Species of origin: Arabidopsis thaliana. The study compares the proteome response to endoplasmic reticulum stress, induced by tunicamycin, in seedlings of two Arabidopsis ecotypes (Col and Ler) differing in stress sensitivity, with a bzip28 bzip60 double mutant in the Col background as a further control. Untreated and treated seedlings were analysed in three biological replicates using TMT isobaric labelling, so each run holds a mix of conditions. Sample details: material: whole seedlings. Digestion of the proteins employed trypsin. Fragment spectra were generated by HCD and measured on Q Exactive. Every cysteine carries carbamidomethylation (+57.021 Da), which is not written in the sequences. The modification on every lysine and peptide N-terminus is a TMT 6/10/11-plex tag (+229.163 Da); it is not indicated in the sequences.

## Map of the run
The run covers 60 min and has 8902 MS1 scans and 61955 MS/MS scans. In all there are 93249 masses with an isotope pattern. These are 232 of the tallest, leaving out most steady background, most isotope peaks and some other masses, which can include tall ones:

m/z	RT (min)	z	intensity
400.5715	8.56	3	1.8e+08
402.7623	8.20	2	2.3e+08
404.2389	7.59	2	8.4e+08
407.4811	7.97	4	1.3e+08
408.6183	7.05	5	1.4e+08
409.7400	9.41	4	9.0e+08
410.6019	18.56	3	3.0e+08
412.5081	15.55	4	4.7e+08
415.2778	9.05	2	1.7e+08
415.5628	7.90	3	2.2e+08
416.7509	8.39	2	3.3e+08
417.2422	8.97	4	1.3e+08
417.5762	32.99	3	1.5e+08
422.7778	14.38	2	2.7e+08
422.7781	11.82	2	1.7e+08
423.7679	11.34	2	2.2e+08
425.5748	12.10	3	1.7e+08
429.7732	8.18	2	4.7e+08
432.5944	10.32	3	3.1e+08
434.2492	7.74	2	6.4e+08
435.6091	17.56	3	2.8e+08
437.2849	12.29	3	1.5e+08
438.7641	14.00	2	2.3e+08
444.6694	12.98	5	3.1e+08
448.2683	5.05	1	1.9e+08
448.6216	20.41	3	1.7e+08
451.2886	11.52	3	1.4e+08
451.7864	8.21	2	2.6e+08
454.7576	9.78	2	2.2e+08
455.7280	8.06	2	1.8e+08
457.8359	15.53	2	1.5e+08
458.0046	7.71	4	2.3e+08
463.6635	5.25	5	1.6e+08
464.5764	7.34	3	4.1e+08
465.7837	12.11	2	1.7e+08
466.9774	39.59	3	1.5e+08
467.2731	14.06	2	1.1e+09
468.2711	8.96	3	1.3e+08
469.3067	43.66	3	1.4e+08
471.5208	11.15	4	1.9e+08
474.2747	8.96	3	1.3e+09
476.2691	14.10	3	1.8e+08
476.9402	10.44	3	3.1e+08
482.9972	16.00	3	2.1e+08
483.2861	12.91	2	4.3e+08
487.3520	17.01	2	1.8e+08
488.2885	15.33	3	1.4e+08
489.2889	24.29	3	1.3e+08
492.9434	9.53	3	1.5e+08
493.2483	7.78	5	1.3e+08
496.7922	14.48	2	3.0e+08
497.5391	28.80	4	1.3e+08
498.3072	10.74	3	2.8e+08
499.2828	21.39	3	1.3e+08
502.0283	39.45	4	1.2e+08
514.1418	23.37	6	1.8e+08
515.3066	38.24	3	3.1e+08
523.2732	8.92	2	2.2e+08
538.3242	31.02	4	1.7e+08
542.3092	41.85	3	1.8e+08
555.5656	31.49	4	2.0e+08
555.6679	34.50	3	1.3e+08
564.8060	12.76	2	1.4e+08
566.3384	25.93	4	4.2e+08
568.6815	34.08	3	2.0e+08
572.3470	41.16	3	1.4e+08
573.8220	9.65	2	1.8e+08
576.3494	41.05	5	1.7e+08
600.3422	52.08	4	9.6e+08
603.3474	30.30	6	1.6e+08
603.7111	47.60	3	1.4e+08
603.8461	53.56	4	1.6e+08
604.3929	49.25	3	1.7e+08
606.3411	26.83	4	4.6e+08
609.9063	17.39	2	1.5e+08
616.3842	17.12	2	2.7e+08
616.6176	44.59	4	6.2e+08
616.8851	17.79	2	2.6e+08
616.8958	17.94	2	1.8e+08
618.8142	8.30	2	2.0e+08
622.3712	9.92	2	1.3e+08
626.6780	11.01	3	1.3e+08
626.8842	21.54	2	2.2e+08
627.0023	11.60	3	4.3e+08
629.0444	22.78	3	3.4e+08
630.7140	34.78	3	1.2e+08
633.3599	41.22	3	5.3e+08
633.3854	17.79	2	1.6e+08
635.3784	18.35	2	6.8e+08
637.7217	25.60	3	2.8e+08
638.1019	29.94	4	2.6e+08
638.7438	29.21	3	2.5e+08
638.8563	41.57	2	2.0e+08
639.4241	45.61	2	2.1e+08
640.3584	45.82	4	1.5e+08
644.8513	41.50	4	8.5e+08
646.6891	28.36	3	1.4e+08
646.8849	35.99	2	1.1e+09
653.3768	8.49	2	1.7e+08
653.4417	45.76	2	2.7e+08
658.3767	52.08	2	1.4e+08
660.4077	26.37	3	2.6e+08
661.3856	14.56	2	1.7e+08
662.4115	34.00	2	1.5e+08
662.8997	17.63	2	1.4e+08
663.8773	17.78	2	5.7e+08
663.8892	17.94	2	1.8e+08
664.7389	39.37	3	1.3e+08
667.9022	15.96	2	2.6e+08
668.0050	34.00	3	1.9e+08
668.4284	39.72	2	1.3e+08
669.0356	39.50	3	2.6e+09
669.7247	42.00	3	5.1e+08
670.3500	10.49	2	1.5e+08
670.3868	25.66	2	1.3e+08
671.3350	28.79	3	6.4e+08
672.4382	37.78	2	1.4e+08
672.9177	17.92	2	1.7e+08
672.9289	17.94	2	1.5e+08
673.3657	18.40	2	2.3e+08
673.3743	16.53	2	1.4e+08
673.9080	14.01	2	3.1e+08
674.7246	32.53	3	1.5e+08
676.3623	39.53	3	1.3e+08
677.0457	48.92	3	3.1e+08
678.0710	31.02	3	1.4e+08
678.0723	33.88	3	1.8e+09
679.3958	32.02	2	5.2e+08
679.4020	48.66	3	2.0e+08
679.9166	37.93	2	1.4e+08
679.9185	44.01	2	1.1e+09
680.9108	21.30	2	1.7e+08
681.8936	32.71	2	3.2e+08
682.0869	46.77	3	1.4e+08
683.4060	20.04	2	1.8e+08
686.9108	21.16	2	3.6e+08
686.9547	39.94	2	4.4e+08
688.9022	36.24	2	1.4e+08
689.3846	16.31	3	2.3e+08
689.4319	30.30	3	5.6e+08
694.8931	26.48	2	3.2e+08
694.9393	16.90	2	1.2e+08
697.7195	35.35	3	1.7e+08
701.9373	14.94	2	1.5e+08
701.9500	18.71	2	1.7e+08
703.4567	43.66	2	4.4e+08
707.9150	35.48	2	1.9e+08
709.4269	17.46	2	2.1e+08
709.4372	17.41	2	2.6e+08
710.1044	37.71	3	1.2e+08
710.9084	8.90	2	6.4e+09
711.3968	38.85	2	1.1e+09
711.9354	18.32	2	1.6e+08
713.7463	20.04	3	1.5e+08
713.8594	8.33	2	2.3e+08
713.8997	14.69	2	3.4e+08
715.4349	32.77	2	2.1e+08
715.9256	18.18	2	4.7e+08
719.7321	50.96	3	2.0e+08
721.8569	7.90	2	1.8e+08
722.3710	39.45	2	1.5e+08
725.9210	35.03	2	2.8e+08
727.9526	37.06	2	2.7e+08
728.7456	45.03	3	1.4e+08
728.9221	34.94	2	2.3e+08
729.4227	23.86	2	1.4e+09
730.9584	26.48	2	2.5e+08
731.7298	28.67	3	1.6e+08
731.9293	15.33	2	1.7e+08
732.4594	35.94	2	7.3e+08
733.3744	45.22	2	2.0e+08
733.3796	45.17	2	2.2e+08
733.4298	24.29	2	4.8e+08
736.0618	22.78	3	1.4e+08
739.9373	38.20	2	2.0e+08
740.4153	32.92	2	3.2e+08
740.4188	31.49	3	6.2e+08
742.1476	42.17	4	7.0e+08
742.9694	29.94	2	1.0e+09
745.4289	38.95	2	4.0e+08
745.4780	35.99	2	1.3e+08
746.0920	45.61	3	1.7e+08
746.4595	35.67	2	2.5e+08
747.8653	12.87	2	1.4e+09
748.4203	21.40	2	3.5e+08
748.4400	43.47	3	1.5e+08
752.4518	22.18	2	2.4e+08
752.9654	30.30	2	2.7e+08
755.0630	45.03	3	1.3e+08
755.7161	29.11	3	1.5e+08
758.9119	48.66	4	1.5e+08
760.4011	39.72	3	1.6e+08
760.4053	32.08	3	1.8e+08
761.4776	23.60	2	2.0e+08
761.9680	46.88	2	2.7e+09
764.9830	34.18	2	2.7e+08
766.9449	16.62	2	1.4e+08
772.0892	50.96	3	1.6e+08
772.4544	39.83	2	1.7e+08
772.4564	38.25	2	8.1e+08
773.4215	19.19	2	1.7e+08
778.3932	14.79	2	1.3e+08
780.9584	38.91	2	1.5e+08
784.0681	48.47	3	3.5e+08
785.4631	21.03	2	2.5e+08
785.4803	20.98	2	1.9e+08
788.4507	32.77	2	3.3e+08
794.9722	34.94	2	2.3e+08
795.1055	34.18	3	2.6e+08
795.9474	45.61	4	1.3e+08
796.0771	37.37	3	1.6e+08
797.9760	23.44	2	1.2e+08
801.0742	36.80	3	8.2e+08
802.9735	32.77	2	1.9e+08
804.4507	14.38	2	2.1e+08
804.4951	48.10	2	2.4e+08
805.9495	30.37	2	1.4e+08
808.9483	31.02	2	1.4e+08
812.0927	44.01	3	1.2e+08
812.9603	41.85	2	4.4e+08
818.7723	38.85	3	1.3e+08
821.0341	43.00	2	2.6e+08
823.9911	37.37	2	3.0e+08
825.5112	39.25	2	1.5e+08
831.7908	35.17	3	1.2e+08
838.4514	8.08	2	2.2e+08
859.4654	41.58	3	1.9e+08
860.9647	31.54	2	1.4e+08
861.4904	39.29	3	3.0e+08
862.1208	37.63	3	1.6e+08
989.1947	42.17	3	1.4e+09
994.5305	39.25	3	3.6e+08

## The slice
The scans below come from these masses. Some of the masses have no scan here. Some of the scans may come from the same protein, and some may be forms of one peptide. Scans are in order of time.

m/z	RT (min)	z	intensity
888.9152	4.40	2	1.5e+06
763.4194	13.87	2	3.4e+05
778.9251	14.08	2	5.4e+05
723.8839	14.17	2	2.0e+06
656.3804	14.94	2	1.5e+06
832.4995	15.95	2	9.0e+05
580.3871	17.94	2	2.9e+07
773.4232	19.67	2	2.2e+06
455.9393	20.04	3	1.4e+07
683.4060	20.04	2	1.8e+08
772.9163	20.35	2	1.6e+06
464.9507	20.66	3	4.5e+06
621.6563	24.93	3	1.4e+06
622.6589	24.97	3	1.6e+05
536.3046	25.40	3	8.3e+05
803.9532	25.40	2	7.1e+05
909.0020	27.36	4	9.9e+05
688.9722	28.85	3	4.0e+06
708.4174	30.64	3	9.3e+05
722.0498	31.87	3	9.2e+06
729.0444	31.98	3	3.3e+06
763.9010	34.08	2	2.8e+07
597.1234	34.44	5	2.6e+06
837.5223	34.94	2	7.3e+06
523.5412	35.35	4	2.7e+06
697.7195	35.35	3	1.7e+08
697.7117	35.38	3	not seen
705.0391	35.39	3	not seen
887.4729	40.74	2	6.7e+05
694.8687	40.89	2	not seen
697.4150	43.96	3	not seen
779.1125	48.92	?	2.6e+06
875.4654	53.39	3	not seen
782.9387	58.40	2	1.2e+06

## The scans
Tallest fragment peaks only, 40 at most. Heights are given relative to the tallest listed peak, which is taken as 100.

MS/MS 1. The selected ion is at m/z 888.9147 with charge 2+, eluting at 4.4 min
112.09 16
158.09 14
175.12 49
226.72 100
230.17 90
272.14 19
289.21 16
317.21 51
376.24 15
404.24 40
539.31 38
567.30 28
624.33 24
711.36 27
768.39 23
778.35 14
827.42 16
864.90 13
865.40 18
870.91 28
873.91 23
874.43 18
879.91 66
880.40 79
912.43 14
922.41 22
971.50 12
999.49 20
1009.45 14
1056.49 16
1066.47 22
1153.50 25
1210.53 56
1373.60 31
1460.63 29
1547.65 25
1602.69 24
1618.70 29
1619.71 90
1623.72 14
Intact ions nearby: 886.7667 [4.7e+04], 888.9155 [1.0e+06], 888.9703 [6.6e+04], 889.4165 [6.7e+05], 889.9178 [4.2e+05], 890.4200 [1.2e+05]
Assignment: SSYGSGSGSGSGSGSGNR
Probability: 99%
Alternatives: none close
Peak assignments:
  230.17 intact tag
  880.40 precursor-NH3++
  879.91 precursor-H2O++
  1210.53 y_15
  317.21 b_1
  175.12 y_1
  404.24 b_2
  539.31 a_3
  1373.60 y_16
  1460.63 y_17
  567.30 b_3
  711.36 b_5
  1153.50 y_14
  1602.69 b_17
  624.33 b_4
  768.39 b_6
  922.41 y_11
  1066.47 y_13
  999.49 b_9
  272.14 y_2-NH3
  865.40 y_10
  112.09 imm(R-NH3)
  289.21 a_1
  1056.49 b_10
  376.24 a_2
  158.09 y_1-NH3
  778.35 y_9
  912.43 b_8
  1009.45 y_12

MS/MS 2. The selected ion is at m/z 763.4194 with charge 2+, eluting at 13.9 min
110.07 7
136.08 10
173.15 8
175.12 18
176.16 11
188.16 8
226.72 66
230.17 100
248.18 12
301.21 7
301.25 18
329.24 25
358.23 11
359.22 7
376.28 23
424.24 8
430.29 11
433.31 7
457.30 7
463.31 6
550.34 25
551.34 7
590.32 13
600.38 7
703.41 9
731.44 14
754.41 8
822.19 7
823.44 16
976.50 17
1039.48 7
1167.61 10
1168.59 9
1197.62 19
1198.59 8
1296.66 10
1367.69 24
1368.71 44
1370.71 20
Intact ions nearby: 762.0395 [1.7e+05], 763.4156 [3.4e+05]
Assignment: VTCISADSSK
Probability: 90%
Alternatives: none close
Peak assignments:
  230.17 intact tag
  329.24 b_1
  550.34 y_3
  376.28 y_1
  1197.62 y_9
  301.25 a_1
  976.50 b_7
  823.44 y_6
  590.32 b_3
  430.29 b_2
  703.41 b_4
  754.41 precursor-H2O++
  551.34 y_3 isotope
  463.31 y_2

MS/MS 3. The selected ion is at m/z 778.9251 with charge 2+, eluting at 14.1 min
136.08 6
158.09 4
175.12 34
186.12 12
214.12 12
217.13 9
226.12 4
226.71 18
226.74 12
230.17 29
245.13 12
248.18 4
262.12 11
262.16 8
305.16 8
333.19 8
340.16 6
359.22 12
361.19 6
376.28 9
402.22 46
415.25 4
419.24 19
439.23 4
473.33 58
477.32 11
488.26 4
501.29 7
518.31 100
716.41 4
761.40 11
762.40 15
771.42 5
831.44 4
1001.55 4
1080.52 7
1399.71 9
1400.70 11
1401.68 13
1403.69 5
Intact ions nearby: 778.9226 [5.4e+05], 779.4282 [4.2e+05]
Assignment: EEGSYGLDTK
Probability: 90%
Alternatives: none close
Peak assignments:
  230.17 intact tag
  359.22 b_1
  477.32 y_2
  376.28 y_1
  1080.52 b_8
  136.08 imm(Y)
  488.26 b_2

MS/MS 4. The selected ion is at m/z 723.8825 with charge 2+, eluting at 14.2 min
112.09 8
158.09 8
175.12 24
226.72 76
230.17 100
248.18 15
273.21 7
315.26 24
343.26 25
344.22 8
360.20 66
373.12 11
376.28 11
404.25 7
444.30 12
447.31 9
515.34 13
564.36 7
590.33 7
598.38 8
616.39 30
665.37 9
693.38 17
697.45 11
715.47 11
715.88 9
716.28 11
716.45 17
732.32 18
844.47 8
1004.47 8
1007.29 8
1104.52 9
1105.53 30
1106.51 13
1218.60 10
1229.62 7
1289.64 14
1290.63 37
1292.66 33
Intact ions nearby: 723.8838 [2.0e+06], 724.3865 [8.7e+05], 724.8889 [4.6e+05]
Assignment: ITATVPCDAGGR
Probability: 90%
Alternatives: none close
Peak assignments:
  230.17 intact tag
  360.20 y_4
  616.39 b_4
  343.26 b_1
  315.26 a_1
  175.12 y_1
  732.32 y_7
  515.34 b_3
  444.30 b_2
  697.45 b_5-H2O
  373.12 internal-PCD
  715.47 b_5
  1104.52 y_11
  158.09 y_1-NH3
  598.38 b_4-H2O
  112.09 imm(R-NH3)

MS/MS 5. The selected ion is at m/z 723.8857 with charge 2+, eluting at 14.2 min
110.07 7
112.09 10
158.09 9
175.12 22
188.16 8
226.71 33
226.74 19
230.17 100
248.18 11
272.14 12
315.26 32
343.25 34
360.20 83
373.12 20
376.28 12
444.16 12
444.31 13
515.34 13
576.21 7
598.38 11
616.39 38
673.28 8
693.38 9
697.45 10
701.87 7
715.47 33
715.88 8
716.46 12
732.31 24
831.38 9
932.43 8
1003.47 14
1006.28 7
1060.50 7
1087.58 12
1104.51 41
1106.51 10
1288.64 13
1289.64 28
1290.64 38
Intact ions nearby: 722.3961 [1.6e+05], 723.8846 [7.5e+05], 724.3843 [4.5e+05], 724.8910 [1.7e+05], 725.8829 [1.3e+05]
The same precursor as scan 4 and at about the same time. The peaks in common include that scan's b_2, b_3, b_4, b_5, y_1, y_4, y_7 and y_11.
Assignment: ITATVPCDAGGR
Probability: 99%
Alternatives: none close
Peak assignments:
  230.17 intact tag
  360.20 y_4
  1104.51 y_11
  616.39 b_4
  343.25 b_1
  715.47 b_5
  315.26 a_1
  732.31 y_7
  175.12 y_1
  373.12 internal-PCD
  1003.47 y_10
  444.31 b_2
  515.34 b_3
  716.46 b_5 isotope
  444.16 internal-PCDA
  272.14 y_3-NH3
  1087.58 b_8
  598.38 b_4-H2O
  697.45 b_5-H2O
  112.09 imm(R-NH3)
  831.38 y_8
  158.09 y_1-NH3
  932.43 y_9

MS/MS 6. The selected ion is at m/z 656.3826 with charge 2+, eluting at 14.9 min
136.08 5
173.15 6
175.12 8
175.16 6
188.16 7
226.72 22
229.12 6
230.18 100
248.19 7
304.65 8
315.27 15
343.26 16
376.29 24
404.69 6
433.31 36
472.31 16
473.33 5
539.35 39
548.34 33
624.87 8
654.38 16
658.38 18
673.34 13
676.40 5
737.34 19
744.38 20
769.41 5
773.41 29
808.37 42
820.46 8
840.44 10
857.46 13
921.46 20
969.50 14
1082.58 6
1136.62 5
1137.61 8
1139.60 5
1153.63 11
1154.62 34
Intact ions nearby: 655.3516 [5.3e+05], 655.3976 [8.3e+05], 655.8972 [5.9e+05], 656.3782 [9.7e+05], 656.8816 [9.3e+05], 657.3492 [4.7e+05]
Assignment: IEADDYK
Probability: 90%
Alternatives: none close
Peak assignments:
  230.18 intact tag
  539.35 y_2
  773.41 b_5
  376.29 y_1
  658.38 b_4
  654.38 y_3
  472.31 b_2
  343.26 b_1
  315.27 a_1
  969.50 y_6
  840.44 y_5
  769.41 y_4
  136.08 imm(Y)

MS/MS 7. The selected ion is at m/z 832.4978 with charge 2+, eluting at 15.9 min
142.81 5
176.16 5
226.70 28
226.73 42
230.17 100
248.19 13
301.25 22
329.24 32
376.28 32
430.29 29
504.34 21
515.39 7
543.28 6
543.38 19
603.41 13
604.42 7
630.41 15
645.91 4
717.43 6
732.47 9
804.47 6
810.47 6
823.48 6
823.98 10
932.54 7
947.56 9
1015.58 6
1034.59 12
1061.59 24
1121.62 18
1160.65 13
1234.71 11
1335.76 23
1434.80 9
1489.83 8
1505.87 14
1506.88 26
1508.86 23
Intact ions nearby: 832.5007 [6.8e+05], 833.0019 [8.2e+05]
Assignment: VTLSSSQEVQK
Probability: 99%
Alternatives: none close
Peak assignments:
  230.17 intact tag
  329.24 b_1
  376.28 y_1
  430.29 b_2
  1061.59 b_8
  1335.76 y_10
  301.25 a_1
  504.34 y_2
  543.38 b_3
  1121.62 y_8
  630.41 b_4
  1160.65 b_9
  603.41 y_3
  1034.59 y_7
  1234.71 y_9
  823.98 precursor-NH3++
  947.56 y_6
  732.47 y_4
  604.42 y_3 isotope
  932.54 b_7
  515.39 a_3
  823.48 precursor-H2O++
  804.47 b_6

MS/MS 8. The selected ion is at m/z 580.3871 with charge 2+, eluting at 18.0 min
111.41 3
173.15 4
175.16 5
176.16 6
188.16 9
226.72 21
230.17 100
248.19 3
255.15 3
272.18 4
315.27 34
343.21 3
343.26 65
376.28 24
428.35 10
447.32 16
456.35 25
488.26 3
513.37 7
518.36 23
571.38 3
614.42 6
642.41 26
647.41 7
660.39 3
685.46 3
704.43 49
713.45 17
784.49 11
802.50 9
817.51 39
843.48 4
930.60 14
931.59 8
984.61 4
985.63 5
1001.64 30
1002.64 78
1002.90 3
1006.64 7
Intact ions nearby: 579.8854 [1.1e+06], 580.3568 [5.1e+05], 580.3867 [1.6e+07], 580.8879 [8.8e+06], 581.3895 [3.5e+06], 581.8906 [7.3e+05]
Assignment: LIGEAAK
Probability: 70%
Alternatives: LLGEAAK (confidence 30%)
Mass alone cannot separate the I and L versions.
Peak assignments (top candidate):
  230.17 intact tag
  343.26 b_1
  704.43 y_5
  817.51 y_6
  315.27 a_1
  642.41 b_4
  456.35 b_2
  376.28 y_1
  518.36 y_3
  713.45 b_5
  447.32 y_2
  784.49 b_6
  428.35 a_2
  647.41 y_4
  513.37 b_3
  614.42 a_4
  685.46 a_5
  571.38 precursor-H2O++

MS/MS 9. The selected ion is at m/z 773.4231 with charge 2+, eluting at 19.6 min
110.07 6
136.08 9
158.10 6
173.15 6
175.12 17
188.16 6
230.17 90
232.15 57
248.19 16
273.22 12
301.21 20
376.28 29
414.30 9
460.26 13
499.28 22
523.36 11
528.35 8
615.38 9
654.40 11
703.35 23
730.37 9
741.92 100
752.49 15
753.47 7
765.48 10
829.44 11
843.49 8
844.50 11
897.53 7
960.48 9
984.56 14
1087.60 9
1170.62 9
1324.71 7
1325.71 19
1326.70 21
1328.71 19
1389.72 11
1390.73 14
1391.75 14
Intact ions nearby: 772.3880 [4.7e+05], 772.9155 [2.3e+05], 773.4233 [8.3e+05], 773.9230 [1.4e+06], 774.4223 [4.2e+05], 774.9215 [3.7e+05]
Assignment: AINSLN[+0.9840]GADLDGR
Probability: 98%
Alternatives: none close
Peak assignments:
  230.17 intact tag
  232.15 y_2
  703.35 y_7
  301.21 b_1
  175.12 y_1
  460.26 y_4
  273.22 a_1
  615.38 b_4
  414.30 b_2
  528.35 b_3
  843.49 b_6
  158.10 y_1-NH3

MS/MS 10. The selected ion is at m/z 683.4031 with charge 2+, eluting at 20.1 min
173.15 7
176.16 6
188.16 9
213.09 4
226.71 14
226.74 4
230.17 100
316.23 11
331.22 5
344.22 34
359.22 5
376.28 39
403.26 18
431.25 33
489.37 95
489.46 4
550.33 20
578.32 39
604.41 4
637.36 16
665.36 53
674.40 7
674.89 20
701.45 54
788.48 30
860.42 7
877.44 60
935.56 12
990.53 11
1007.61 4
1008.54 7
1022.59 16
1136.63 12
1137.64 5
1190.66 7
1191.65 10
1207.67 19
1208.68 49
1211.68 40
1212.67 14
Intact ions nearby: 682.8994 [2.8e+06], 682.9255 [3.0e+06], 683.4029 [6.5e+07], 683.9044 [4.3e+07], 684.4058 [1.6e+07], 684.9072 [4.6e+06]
Assignment: NSFSPDLK
Probability: 99%
Alternatives: none close
Peak assignments:
  230.17 intact tag
  489.37 y_2
  877.44 b_6
  701.45 y_4
  665.36 b_4
  578.32 b_3
  376.28 y_1
  344.22 b_1
  431.25 b_2
  788.48 y_5
  674.89 precursor-NH3++
  550.33 a_3
  403.26 a_2
  1022.59 y_7
  637.36 a_4
  935.56 y_6
  316.23 a_1
  990.53 b_7
  674.40 precursor-H2O++
  860.42 b_6-NH3
  213.09 internal-PD

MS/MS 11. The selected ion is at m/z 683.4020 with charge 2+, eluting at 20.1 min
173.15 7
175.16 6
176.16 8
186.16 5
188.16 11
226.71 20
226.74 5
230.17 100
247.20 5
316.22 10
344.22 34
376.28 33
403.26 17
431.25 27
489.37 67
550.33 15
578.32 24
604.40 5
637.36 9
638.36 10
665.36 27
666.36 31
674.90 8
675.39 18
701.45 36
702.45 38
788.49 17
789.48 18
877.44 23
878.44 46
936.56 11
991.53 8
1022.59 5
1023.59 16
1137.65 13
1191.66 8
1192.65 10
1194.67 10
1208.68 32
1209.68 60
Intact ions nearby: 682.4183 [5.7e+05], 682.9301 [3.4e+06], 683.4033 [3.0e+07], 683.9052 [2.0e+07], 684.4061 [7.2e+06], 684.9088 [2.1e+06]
Same precursor as scan 10 and at about the same time. The peaks in common include scan 10's b_3, b_4, b_6, y_1, y_2, y_4, y_5 and y_7.
Assignment: NSFSPDLK
Probability: 99%
Alternatives: none close
Peak assignments:
  230.17 intact tag
  489.37 y_2
  701.45 y_4
  344.22 b_1
  376.28 y_1
  431.25 b_2
  665.36 b_4
  578.32 b_3
  877.44 b_6
  403.26 a_2
  788.49 y_5
  550.33 a_3
  316.22 a_1
  637.36 a_4
  604.40 y_3
  1022.59 y_7

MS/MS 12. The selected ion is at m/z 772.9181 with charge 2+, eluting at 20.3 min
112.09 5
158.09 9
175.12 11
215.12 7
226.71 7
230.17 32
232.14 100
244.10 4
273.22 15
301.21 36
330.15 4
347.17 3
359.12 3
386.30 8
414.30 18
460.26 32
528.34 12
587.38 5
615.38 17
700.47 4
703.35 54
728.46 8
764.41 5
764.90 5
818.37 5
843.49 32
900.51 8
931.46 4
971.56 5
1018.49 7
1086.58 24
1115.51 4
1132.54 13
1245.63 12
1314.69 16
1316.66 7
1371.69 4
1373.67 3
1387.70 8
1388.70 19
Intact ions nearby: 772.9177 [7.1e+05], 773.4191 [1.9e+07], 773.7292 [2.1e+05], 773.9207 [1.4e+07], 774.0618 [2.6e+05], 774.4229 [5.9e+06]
Relative to scan 9, this peptide measures about 1.01 Da lighter. Shared peaks include that scan's b_1, b_2, b_3, b_4, y_1, y_2, y_4 and y_7.
Assignment: AINSLNGADLDGR
Probability: 90%
Alternatives: none close
Peak assignments:
  232.14 y_2
  703.35 y_7
  301.21 b_1
  460.26 y_4
  230.17 intact tag
  414.30 b_2
  615.38 b_4
  273.22 a_1
  528.34 b_3
  175.12 y_1
  158.09 y_1-NH3
  728.46 b_5
  386.30 a_2
  215.12 y_2-NH3
  587.38 a_4
  764.90 precursor-NH3++ isotope
  764.41 precursor-NH3++
  112.09 imm(R-NH3)
  330.15 y_3-NH3
  700.47 a_5
  244.10 internal-GAD
  347.17 y_3

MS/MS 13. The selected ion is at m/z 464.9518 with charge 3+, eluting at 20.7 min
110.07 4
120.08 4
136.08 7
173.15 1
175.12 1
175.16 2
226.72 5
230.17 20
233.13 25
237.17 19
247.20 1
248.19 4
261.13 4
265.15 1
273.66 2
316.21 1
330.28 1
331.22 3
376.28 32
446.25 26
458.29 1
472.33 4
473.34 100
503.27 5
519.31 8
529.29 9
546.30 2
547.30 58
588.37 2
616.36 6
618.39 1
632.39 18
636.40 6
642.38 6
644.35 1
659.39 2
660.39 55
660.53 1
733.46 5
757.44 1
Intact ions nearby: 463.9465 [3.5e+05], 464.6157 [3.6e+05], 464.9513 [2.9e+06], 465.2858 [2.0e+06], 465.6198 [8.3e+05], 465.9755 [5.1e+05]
Assignment: TDTLPYPK
Probability: 99%
Alternatives: none close
Peak assignments:
  473.34 y_2
  547.30 b_3
  660.39 b_4
  376.28 y_1
  446.25 b_2
  233.13 internal-PY-CO
  230.17 intact tag
  237.17 y_2++
  632.39 a_4
  529.29 b_3-H2O
  519.31 a_3
  136.08 imm(Y)
  636.40 y_3
  642.38 b_4-H2O
  733.46 y_4
  261.13 internal-PY
  331.22 b_1
  757.44 b_5
  618.39 y_3-H2O

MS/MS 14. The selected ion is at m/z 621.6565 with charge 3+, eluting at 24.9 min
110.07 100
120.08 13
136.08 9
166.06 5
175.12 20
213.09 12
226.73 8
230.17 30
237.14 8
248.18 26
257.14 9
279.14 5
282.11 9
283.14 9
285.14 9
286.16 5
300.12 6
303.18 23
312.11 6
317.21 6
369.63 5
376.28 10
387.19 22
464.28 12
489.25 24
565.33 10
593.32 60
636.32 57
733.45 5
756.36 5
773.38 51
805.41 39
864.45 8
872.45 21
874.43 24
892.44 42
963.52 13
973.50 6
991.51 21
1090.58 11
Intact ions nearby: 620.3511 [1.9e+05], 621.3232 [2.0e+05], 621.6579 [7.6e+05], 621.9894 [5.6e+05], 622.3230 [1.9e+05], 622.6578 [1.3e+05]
Assignment: SFEPDSVVHFGEQR
Probability: 99%
Alternatives: none close
Peak assignments:
  110.07 imm(H)
  593.32 b_3
  636.32 y_5
  773.38 y_6
  892.44 b_6
  805.41 b_5
  230.17 intact tag
  489.25 y_4
  874.43 b_6-H2O
  303.18 y_2
  387.19 y_6++
  991.51 b_7
  872.45 y_7
  175.12 y_1
  120.08 imm(F)
  963.52 a_7
  464.28 b_2
  213.09 internal-PD
  1090.58 b_8
  565.33 a_3
  282.11 internal-PDS-H2O
  257.14 internal-HF-CO
  285.14 internal-HF
  864.45 a_6
  237.14 internal-VH
  973.50 b_7-H2O
  300.12 internal-PDS
  317.21 b_1
  756.36 y_6-NH3
  286.16 y_2-NH3

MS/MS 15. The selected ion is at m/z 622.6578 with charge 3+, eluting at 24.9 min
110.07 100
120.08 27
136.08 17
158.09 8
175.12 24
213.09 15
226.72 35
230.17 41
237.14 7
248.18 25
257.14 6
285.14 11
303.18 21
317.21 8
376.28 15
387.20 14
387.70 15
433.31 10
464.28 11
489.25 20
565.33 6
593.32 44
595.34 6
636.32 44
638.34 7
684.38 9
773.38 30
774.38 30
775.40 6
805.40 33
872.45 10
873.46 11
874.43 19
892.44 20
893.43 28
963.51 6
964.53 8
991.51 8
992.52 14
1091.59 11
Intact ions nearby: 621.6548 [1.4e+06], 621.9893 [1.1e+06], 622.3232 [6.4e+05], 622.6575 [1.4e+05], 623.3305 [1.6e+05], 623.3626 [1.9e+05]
Assignment: SFEPDSVVHFGEQR at M+3
Probability: 99%
Alternatives: none close
Peak assignments:
  110.07 imm(H)
  636.32 y_5
  593.32 b_3
  230.17 intact tag
  805.40 b_5
  774.38 y_6 isotope
  773.38 y_6
  893.43 b_6 isotope
  120.08 imm(F)
  175.12 y_1
  303.18 y_2
  892.44 b_6
  489.25 y_4
  874.43 b_6-H2O
  387.70 y_6++ isotope
  213.09 internal-PD
  387.20 y_6++
  992.52 b_7 isotope
  873.46 y_7 isotope
  285.14 internal-HF
  464.28 b_2
  872.45 y_7
  991.51 b_7
  317.21 b_1
  964.53 a_7 isotope
  158.09 y_1-NH3
  237.14 internal-VH
  963.51 a_7
  565.33 a_3
  257.14 internal-HF-CO

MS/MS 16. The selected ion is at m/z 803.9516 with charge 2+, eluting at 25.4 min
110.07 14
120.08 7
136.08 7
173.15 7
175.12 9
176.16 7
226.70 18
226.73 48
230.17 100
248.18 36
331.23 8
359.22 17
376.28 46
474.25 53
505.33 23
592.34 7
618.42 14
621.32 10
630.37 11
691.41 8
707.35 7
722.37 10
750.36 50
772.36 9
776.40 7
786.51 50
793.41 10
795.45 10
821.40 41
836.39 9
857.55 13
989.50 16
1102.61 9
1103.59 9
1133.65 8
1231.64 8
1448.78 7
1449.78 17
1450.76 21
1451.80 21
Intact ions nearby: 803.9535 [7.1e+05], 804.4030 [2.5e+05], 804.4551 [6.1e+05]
Assignment: EDFEAPAIEK
Probability: 99%
Alternatives: none close
Peak assignments:
  230.17 intact tag
  474.25 b_2
  750.36 b_4
  786.51 y_5
  376.28 y_1
  821.40 b_5
  505.33 y_2
  359.22 b_1
  989.50 b_7
  618.42 y_3
  857.55 y_6
  793.41 a_5
  722.37 a_4
  621.32 b_3
  795.45 precursor-NH3++
  1231.64 b_9
  1133.65 y_8
  331.23 a_1
  120.08 imm(F)

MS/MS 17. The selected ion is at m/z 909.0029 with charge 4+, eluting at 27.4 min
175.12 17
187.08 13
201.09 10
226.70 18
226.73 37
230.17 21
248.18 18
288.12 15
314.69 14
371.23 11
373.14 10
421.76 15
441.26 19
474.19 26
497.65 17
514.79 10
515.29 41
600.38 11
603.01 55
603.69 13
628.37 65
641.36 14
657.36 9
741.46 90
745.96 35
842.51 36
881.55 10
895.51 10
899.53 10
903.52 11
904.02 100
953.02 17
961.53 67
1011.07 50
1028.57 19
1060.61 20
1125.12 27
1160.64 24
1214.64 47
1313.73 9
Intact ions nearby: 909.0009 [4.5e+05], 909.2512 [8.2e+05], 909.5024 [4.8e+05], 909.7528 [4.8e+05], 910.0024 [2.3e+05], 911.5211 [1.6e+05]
Assignment: GNNIITGEADVAEVVN[+0.9840]GSGDKETEELKR
Probability: 98%
Alternatives: none close
Peak assignments:
  904.02 y_12++
  741.46 b_5
  961.53 y_13++
  628.37 b_4
  603.01 y_12+++
  1011.07 y_14++
  1214.64 b_10
  515.29 b_3
  842.51 b_6
  745.96 y_8++
  1125.12 y_16++
  1160.64 y_17++
  230.17 intact tag
  1060.61 y_15++
  1028.57 b_8
  953.02 y_13-NH3++
  175.12 y_1
  497.65 y_8+++
  288.12 internal-TGE
  641.36 y_13+++
  187.08 internal-GE
  600.38 a_4
  899.53 b_7
  373.14 internal-GEAD
  895.51 y_12-NH3++
  201.09 internal-EA
  1313.73 b_11

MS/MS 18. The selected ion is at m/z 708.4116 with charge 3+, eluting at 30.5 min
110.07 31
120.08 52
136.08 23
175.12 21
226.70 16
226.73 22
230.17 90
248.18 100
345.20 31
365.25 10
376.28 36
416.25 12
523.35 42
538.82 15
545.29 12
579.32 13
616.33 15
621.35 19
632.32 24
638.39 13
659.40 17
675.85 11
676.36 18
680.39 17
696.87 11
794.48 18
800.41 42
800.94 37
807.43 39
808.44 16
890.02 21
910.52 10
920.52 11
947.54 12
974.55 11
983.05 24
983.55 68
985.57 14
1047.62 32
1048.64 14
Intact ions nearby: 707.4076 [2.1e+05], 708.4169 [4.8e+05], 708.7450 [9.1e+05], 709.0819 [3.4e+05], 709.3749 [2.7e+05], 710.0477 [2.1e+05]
Assignment: DAYEVIRPGVGVDKF
Probability: 99%
Alternatives: none close
Peak assignments:
  230.17 intact tag
  120.08 imm(F)
  523.35 y_2
  807.43 b_5
  800.94 b_13++
  1047.62 y_8
  345.20 b_1
  136.08 imm(Y)
  890.02 y_14++
  621.35 y_3-NH3
  794.48 y_5
  808.44 b_5 isotope
  538.82 b_7++
  1048.64 y_8 isotope
  579.32 b_3
  638.39 y_3
  416.25 b_2
  920.52 b_6

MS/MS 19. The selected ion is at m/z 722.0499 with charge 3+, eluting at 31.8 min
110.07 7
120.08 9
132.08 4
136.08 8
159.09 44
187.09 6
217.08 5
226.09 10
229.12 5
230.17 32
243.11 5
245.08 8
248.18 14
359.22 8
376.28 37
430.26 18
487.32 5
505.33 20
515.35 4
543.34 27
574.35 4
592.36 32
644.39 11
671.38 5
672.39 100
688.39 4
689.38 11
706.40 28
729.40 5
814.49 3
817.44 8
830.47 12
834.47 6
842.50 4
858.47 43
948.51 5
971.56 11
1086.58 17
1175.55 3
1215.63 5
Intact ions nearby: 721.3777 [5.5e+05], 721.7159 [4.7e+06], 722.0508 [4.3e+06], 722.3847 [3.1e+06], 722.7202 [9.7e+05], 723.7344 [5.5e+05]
Assignment: EALEWLDENQNSEK at M+1
Probability: 99%
Alternatives: none close
Peak assignments:
  672.39 b_4
  159.09 imm(W)
  858.47 b_5
  376.28 y_1
  230.17 intact tag
  592.36 y_3
  706.40 y_4
  543.34 b_3
  505.33 y_2
  430.26 b_2
  1086.58 b_7
  830.47 a_5
  971.56 b_6
  644.39 a_4
  689.38 y_4-NH3
  817.44 y_5-NH3
  359.22 b_1
  245.08 internal-DE
  834.47 y_5
  487.32 y_2-H2O
  1215.63 b_8
  948.51 y_6
  217.08 internal-SE
  229.12 internal-LD
  243.11 internal-NQ
  688.39 y_4-H2O
  574.35 y_3-H2O
  515.35 a_3
  1175.55 y_8-NH3

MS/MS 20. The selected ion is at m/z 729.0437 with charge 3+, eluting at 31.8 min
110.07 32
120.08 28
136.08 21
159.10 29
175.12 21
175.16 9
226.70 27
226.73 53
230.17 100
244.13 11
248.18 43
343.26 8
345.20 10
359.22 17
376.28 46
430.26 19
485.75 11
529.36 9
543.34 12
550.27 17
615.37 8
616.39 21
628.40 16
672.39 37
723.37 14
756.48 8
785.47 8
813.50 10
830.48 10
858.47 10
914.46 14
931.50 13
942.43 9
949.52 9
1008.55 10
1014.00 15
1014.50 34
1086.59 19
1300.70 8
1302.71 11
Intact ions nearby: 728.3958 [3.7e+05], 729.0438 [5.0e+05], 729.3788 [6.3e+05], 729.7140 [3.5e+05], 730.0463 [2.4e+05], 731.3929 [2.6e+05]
Assignment: EALEWLDENQNSEK with a sodium ion in place of a proton (+21.982 Da); the site is not settled
Probability: 90%
Alternatives: none close
Peak assignments:
  230.17 intact tag
  376.28 y_1
  672.39 b_4
  159.10 imm(W)
  430.26 b_2
  1086.59 b_7
  550.27 y_7++
  359.22 b_1
  723.37 precursor-NH3+++
  543.34 b_3
  485.75 y_6++
  830.48 a_5
  858.47 b_5

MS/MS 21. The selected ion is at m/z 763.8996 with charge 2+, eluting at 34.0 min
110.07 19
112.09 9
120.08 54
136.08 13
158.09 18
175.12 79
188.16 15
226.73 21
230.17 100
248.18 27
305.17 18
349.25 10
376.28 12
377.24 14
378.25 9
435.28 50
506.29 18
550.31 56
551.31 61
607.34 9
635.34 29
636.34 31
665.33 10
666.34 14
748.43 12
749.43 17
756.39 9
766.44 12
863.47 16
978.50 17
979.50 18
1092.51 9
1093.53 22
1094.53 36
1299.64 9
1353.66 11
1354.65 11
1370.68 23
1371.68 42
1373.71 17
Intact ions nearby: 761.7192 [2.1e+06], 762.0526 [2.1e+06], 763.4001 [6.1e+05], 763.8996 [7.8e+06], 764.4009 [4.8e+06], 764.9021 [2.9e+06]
Assignment: FEELNN[+0.9840]DLFR
Probability: 95%
Alternatives: none close
Peak assignments:
  230.17 intact tag
  175.12 y_1
  550.31 y_4
  120.08 imm(F)
  435.28 y_3
  635.34 b_3
  158.09 y_1-NH3
  506.29 b_2
  305.17 y_2-NH3
  377.24 b_1
  748.43 b_4
  349.25 a_1
  665.33 y_5
  112.09 imm(R-NH3)
  607.34 a_3

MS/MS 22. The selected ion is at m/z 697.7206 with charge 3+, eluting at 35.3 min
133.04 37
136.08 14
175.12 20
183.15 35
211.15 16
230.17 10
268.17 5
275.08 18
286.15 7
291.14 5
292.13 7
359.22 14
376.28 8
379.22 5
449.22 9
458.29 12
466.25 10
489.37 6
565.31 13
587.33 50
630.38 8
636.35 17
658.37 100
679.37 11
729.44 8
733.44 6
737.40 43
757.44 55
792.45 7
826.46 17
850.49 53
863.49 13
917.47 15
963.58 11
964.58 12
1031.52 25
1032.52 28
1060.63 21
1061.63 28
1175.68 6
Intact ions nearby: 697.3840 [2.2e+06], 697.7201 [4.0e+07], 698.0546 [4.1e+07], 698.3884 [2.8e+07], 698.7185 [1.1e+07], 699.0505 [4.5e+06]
Assignment: EVEAVCNPIITAVYQR
Probability: 99%
Alternatives: none close
Peak assignments:
  658.37 b_4
  757.44 b_5
  850.49 y_7
  587.33 b_3
  737.40 y_6
  133.04 imm(C(cam))
  183.15 internal-PI-CO
  1032.52 b_7 isotope
  1031.52 b_7
  1060.63 y_9
  175.12 y_1
  275.08 internal-CN
  636.35 y_5
  211.15 internal-PI
  917.47 b_6
  359.22 b_1
  136.08 imm(Y)
  565.31 y_4
  458.29 b_2
  964.58 y_8 isotope
  963.58 y_8
  466.25 y_3
  230.17 intact tag
  449.22 y_3-NH3
  630.38 a_4
  729.44 a_5
  292.13 internal-YQ

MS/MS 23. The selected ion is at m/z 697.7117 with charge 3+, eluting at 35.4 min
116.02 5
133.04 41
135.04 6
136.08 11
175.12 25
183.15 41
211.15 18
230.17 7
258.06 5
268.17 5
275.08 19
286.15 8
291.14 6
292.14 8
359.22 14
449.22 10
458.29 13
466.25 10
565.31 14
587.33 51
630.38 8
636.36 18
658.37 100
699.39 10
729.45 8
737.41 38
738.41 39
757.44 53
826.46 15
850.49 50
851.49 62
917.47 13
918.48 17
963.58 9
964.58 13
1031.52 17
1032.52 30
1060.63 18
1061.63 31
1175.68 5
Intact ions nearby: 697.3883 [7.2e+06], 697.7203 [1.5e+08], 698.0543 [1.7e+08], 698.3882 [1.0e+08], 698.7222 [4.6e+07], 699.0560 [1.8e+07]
The same precursor as scan 22 and at about the same time. The peaks in common include scan 22's y_1, y_3, y_4, y_5, y_6, y_7, y_8 and y_9.
Assignment: EVEAVCNPIITAVYQR
Probability: 99%
Alternatives: none close
Peak assignments:
  658.37 b_4
  757.44 b_5
  587.33 b_3
  850.49 y_7
  183.15 internal-PI-CO
  133.04 imm(C(cam))
  737.41 y_6
  175.12 y_1
  275.08 internal-CN
  211.15 internal-PI
  1060.63 y_9
  636.36 y_5
  1031.52 b_7
  565.31 y_4
  359.22 b_1
  458.29 b_2
  917.47 b_6
  136.08 imm(Y)
  449.22 y_3-NH3
  466.25 y_3
  963.58 y_8
  286.15 y_2-NH3
  630.38 a_4
  729.45 a_5
  292.14 internal-YQ
  230.17 intact tag

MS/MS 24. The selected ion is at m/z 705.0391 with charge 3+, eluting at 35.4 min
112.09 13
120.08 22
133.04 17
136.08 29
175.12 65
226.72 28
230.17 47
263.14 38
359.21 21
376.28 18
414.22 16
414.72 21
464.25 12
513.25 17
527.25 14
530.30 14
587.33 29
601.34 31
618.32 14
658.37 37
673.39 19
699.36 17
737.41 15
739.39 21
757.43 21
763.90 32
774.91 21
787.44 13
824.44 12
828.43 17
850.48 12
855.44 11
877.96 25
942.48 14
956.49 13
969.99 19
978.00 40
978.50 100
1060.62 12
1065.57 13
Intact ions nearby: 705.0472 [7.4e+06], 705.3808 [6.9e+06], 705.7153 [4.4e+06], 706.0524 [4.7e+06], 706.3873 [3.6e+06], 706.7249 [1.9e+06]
Assignment: not identified

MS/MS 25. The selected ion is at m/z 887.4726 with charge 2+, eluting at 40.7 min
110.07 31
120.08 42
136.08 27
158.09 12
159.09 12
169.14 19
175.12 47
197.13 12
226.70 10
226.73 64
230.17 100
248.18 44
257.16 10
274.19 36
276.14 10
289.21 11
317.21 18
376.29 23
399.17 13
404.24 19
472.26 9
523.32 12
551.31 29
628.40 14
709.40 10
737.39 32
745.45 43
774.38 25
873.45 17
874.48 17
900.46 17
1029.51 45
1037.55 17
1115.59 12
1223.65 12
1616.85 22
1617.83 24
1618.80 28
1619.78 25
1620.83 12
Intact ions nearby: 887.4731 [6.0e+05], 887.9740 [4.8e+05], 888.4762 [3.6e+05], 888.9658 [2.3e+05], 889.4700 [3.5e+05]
Assignment: SSFWYEPVFQVR
Probability: 99%
Alternatives: none close
Peak assignments:
  230.17 intact tag
  175.12 y_1
  1029.51 b_6
  745.45 y_6
  120.08 imm(F)
  274.19 y_2
  737.39 b_4
  551.31 b_3
  136.08 imm(Y)
  404.24 b_2
  169.14 internal-PV-CO
  317.21 b_1
  900.46 b_5
  1037.55 y_8
  523.32 a_3
  197.13 internal-PV
  158.09 y_1-NH3
  1223.65 y_9
  159.09 imm(W)
  289.21 a_1
  276.14 internal-FQ
  709.40 a_4
  257.16 y_2-NH3
  472.26 internal-PVFQ

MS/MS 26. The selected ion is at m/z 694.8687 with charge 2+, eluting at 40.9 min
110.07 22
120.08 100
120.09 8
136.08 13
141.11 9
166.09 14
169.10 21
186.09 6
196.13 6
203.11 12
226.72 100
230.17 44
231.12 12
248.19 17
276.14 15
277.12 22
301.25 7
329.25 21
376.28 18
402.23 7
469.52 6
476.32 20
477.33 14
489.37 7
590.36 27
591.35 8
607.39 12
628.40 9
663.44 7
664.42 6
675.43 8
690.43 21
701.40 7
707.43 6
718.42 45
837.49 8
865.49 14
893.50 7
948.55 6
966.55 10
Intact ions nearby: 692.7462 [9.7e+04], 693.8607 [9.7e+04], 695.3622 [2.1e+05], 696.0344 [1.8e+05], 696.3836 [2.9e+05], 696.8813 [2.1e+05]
Assignment: VFNQFTEQF
Probability: 99%
Alternatives: none close
Peak assignments:
  120.08 imm(F)
  718.42 b_4
  230.17 intact tag
  590.36 b_3
  277.12 y_2-NH3
  690.43 a_4
  329.25 b_1
  476.32 b_2
  276.14 y_2-H2O
  166.09 y_1
  865.49 b_5
  966.55 b_6
  837.49 a_5
  301.25 a_1
  701.40 b_4-NH3
  948.55 b_6-H2O

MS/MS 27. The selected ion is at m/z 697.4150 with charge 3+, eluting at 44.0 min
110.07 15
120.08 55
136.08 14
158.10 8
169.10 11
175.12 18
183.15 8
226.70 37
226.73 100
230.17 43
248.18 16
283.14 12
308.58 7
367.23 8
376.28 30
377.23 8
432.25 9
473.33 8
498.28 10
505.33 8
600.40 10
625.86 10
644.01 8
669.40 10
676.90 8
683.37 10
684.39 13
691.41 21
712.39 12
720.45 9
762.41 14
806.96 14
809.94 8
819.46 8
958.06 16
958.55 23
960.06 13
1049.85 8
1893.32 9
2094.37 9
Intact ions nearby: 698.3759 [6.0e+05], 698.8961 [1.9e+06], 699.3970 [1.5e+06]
Assignment: unknown

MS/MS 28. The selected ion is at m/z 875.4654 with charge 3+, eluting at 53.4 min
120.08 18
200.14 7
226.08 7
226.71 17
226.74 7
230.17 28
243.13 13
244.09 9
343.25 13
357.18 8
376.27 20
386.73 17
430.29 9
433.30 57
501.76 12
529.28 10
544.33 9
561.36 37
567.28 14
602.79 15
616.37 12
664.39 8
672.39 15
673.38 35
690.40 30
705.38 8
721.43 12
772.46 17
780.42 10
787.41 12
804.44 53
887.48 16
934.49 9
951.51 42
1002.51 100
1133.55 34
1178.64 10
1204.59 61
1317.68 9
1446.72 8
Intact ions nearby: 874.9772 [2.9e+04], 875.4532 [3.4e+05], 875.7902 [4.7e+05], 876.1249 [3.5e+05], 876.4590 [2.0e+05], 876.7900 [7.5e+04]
Assignment: LSWGVDDMALENLFNEQGK
Probability: 99%
Alternatives: none close
Peak assignments:
  1002.51 b_7
  1204.59 b_9
  433.30 y_2
  804.44 y_5
  951.51 y_6
  561.36 y_3
  673.38 b_4
  1133.55 b_8
  690.40 y_4
  230.17 intact tag
  376.27 y_1
  120.08 imm(F)
  772.46 b_5
  887.48 b_6
  672.39 y_4-H2O
  343.25 b_1
  243.13 internal-LE
  616.37 b_3
  1178.64 y_8
  430.29 b_2
  544.33 y_3-NH3
  934.49 y_6-NH3
  1317.68 b_10
  244.09 internal-EN
  1446.72 b_11
  357.18 internal-LEN
  226.08 internal-EN-H2O

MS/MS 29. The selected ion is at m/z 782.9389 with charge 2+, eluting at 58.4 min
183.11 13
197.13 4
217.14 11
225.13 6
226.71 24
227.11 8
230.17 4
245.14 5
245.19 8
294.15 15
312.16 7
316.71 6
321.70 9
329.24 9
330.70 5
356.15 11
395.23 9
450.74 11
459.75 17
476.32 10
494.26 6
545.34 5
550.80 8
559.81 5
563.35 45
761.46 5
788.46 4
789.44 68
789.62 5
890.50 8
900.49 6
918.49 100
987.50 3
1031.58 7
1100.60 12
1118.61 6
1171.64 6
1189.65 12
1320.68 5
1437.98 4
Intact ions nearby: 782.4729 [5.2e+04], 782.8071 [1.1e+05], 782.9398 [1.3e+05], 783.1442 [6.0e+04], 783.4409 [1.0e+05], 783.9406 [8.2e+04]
Assignment: VFSPEEISAMIL
Probability: 99%
Alternatives: none close
Peak assignments:
  918.49 b_6
  789.44 b_5
  563.35 b_3
  1189.65 b_9
  1100.60 b_8-H2O
  217.14 internal-MI-CO
  356.15 internal-PEE
  476.32 b_2
  329.24 b_1
  890.50 a_6
  227.11 internal-PE
  245.19 y_2
  1031.58 b_7
  1118.61 b_8
  900.49 b_6-H2O
  1171.64 b_9-H2O
  545.34 b_3-H2O
  245.14 internal-MI
  1320.68 b_10
  230.17 intact tag

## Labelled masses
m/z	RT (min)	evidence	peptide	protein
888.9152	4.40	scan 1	SSYGSGSGSGSGSGSGNR	CP29A
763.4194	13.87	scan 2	VTCISADSSK	hypothetical protein (A0A178UQN1)
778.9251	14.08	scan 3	EEGSYGLDTK	Uncharacterized protein (A0A178UEK3)
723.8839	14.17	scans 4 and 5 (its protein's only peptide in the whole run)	ITATVPCDAGGR	NFXL1 (rests on one peptide)
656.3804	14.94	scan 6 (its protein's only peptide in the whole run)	IEADDYK	PRMT3 (rests on one peptide)
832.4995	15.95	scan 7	VTLSSSQEVQK	CP29A
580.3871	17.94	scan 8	LIGEAAK (I or L uncertain)	BIP2 (or a close relative)
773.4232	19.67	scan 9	AINSLN[+0.9840]GADLDGR	CP29A
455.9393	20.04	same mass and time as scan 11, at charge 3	NSFSPDLK	CP29A
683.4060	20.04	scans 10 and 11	NSFSPDLK	CP29A
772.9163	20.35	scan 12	AINSLNGADLDGR	CP29A
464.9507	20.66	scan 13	TDTLPYPK	SQD1
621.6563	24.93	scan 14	SFEPDSVVHFGEQR	SQD1
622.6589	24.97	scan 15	SFEPDSVVHFGEQR at M+3	SQD1
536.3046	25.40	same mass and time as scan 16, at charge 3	EDFEAPAIEK	Uncharacterized protein (A0A178UEK3)
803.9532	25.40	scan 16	EDFEAPAIEK	Uncharacterized protein (A0A178UEK3)
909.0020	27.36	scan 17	GNNIITGEADVAEVVN[+0.9840]GSGDKETEELKR	Uncharacterized protein (A0A178UEK3)
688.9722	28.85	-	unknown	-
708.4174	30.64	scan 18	DAYEVIRPGVGVDKF	hypothetical protein (A0A178UQN1)
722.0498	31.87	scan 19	EALEWLDENQNSEK at M+1	BIP2 (or a close relative)
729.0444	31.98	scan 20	EALEWLDENQNSEK with a sodium ion in place of a proton (+21.982 Da) (unlocalised)	BIP2 (or a close relative)
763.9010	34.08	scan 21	FEELNN[+0.9840]DLFR	BIP2 (or a close relative)
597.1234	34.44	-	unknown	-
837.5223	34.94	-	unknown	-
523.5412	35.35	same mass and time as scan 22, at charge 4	EVEAVCNPIITAVYQR	BIP2 (or a close relative)
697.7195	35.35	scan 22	EVEAVCNPIITAVYQR	BIP2 (or a close relative)
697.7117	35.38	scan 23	EVEAVCNPIITAVYQR	BIP2 (or a close relative)
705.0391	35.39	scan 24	unknown	-
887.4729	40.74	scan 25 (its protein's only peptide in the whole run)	SSFWYEPVFQVR	VDE lipocalin domain-containing protein (A0A178VZE0) (rests on one peptide)
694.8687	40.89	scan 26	VFNQFTEQF	SQD1
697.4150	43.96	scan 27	unknown	-
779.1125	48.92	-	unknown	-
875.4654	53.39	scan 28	LSWGVDDMALENLFNEQGK	CP29A
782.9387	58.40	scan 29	VFSPEEISAMIL	BIP2 (or a close relative)

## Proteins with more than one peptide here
- Scans 1, 7, 9, 10, 11, 12 and 28: 5 peptides of 29 kDa ribonucleoprotein, chloroplastic (CP29A, Q43349). These scans cover residues 93-100, 241-258, 264-282 and 303-326 of its 342 residues.
- Scans 2 and 18: 2 peptides of hypothetical protein (At5g37070, A0A178UQN1). These scans cover residues 133-142 and 156-170 of its 170 residues.
- Scans 3, 16 and 17: 3 peptides of Uncharacterized protein (AXX17_At5g38180, A0A178UEK3). These scans cover residues 54-81, 1529-1538 and 2581-2590 of its 2889 residues.
- Scans 8, 19, 20, 21, 22, 23 and 29: 5 peptides of Heat shock 70 kDa protein BIP2 (BIP2, Q39043). These scans cover residues 81-87, 145-156, 333-342, 608-621 and 630-645 of its 668 residues. Each could also come from a close relative.
- Scans 13, 14, 15 and 26: 3 peptides of UDP-sulfoquinovose synthase, chloroplastic (SQD1, O48917). These scans cover residues 171-184, 252-259 and 373-381 of its 477 residues.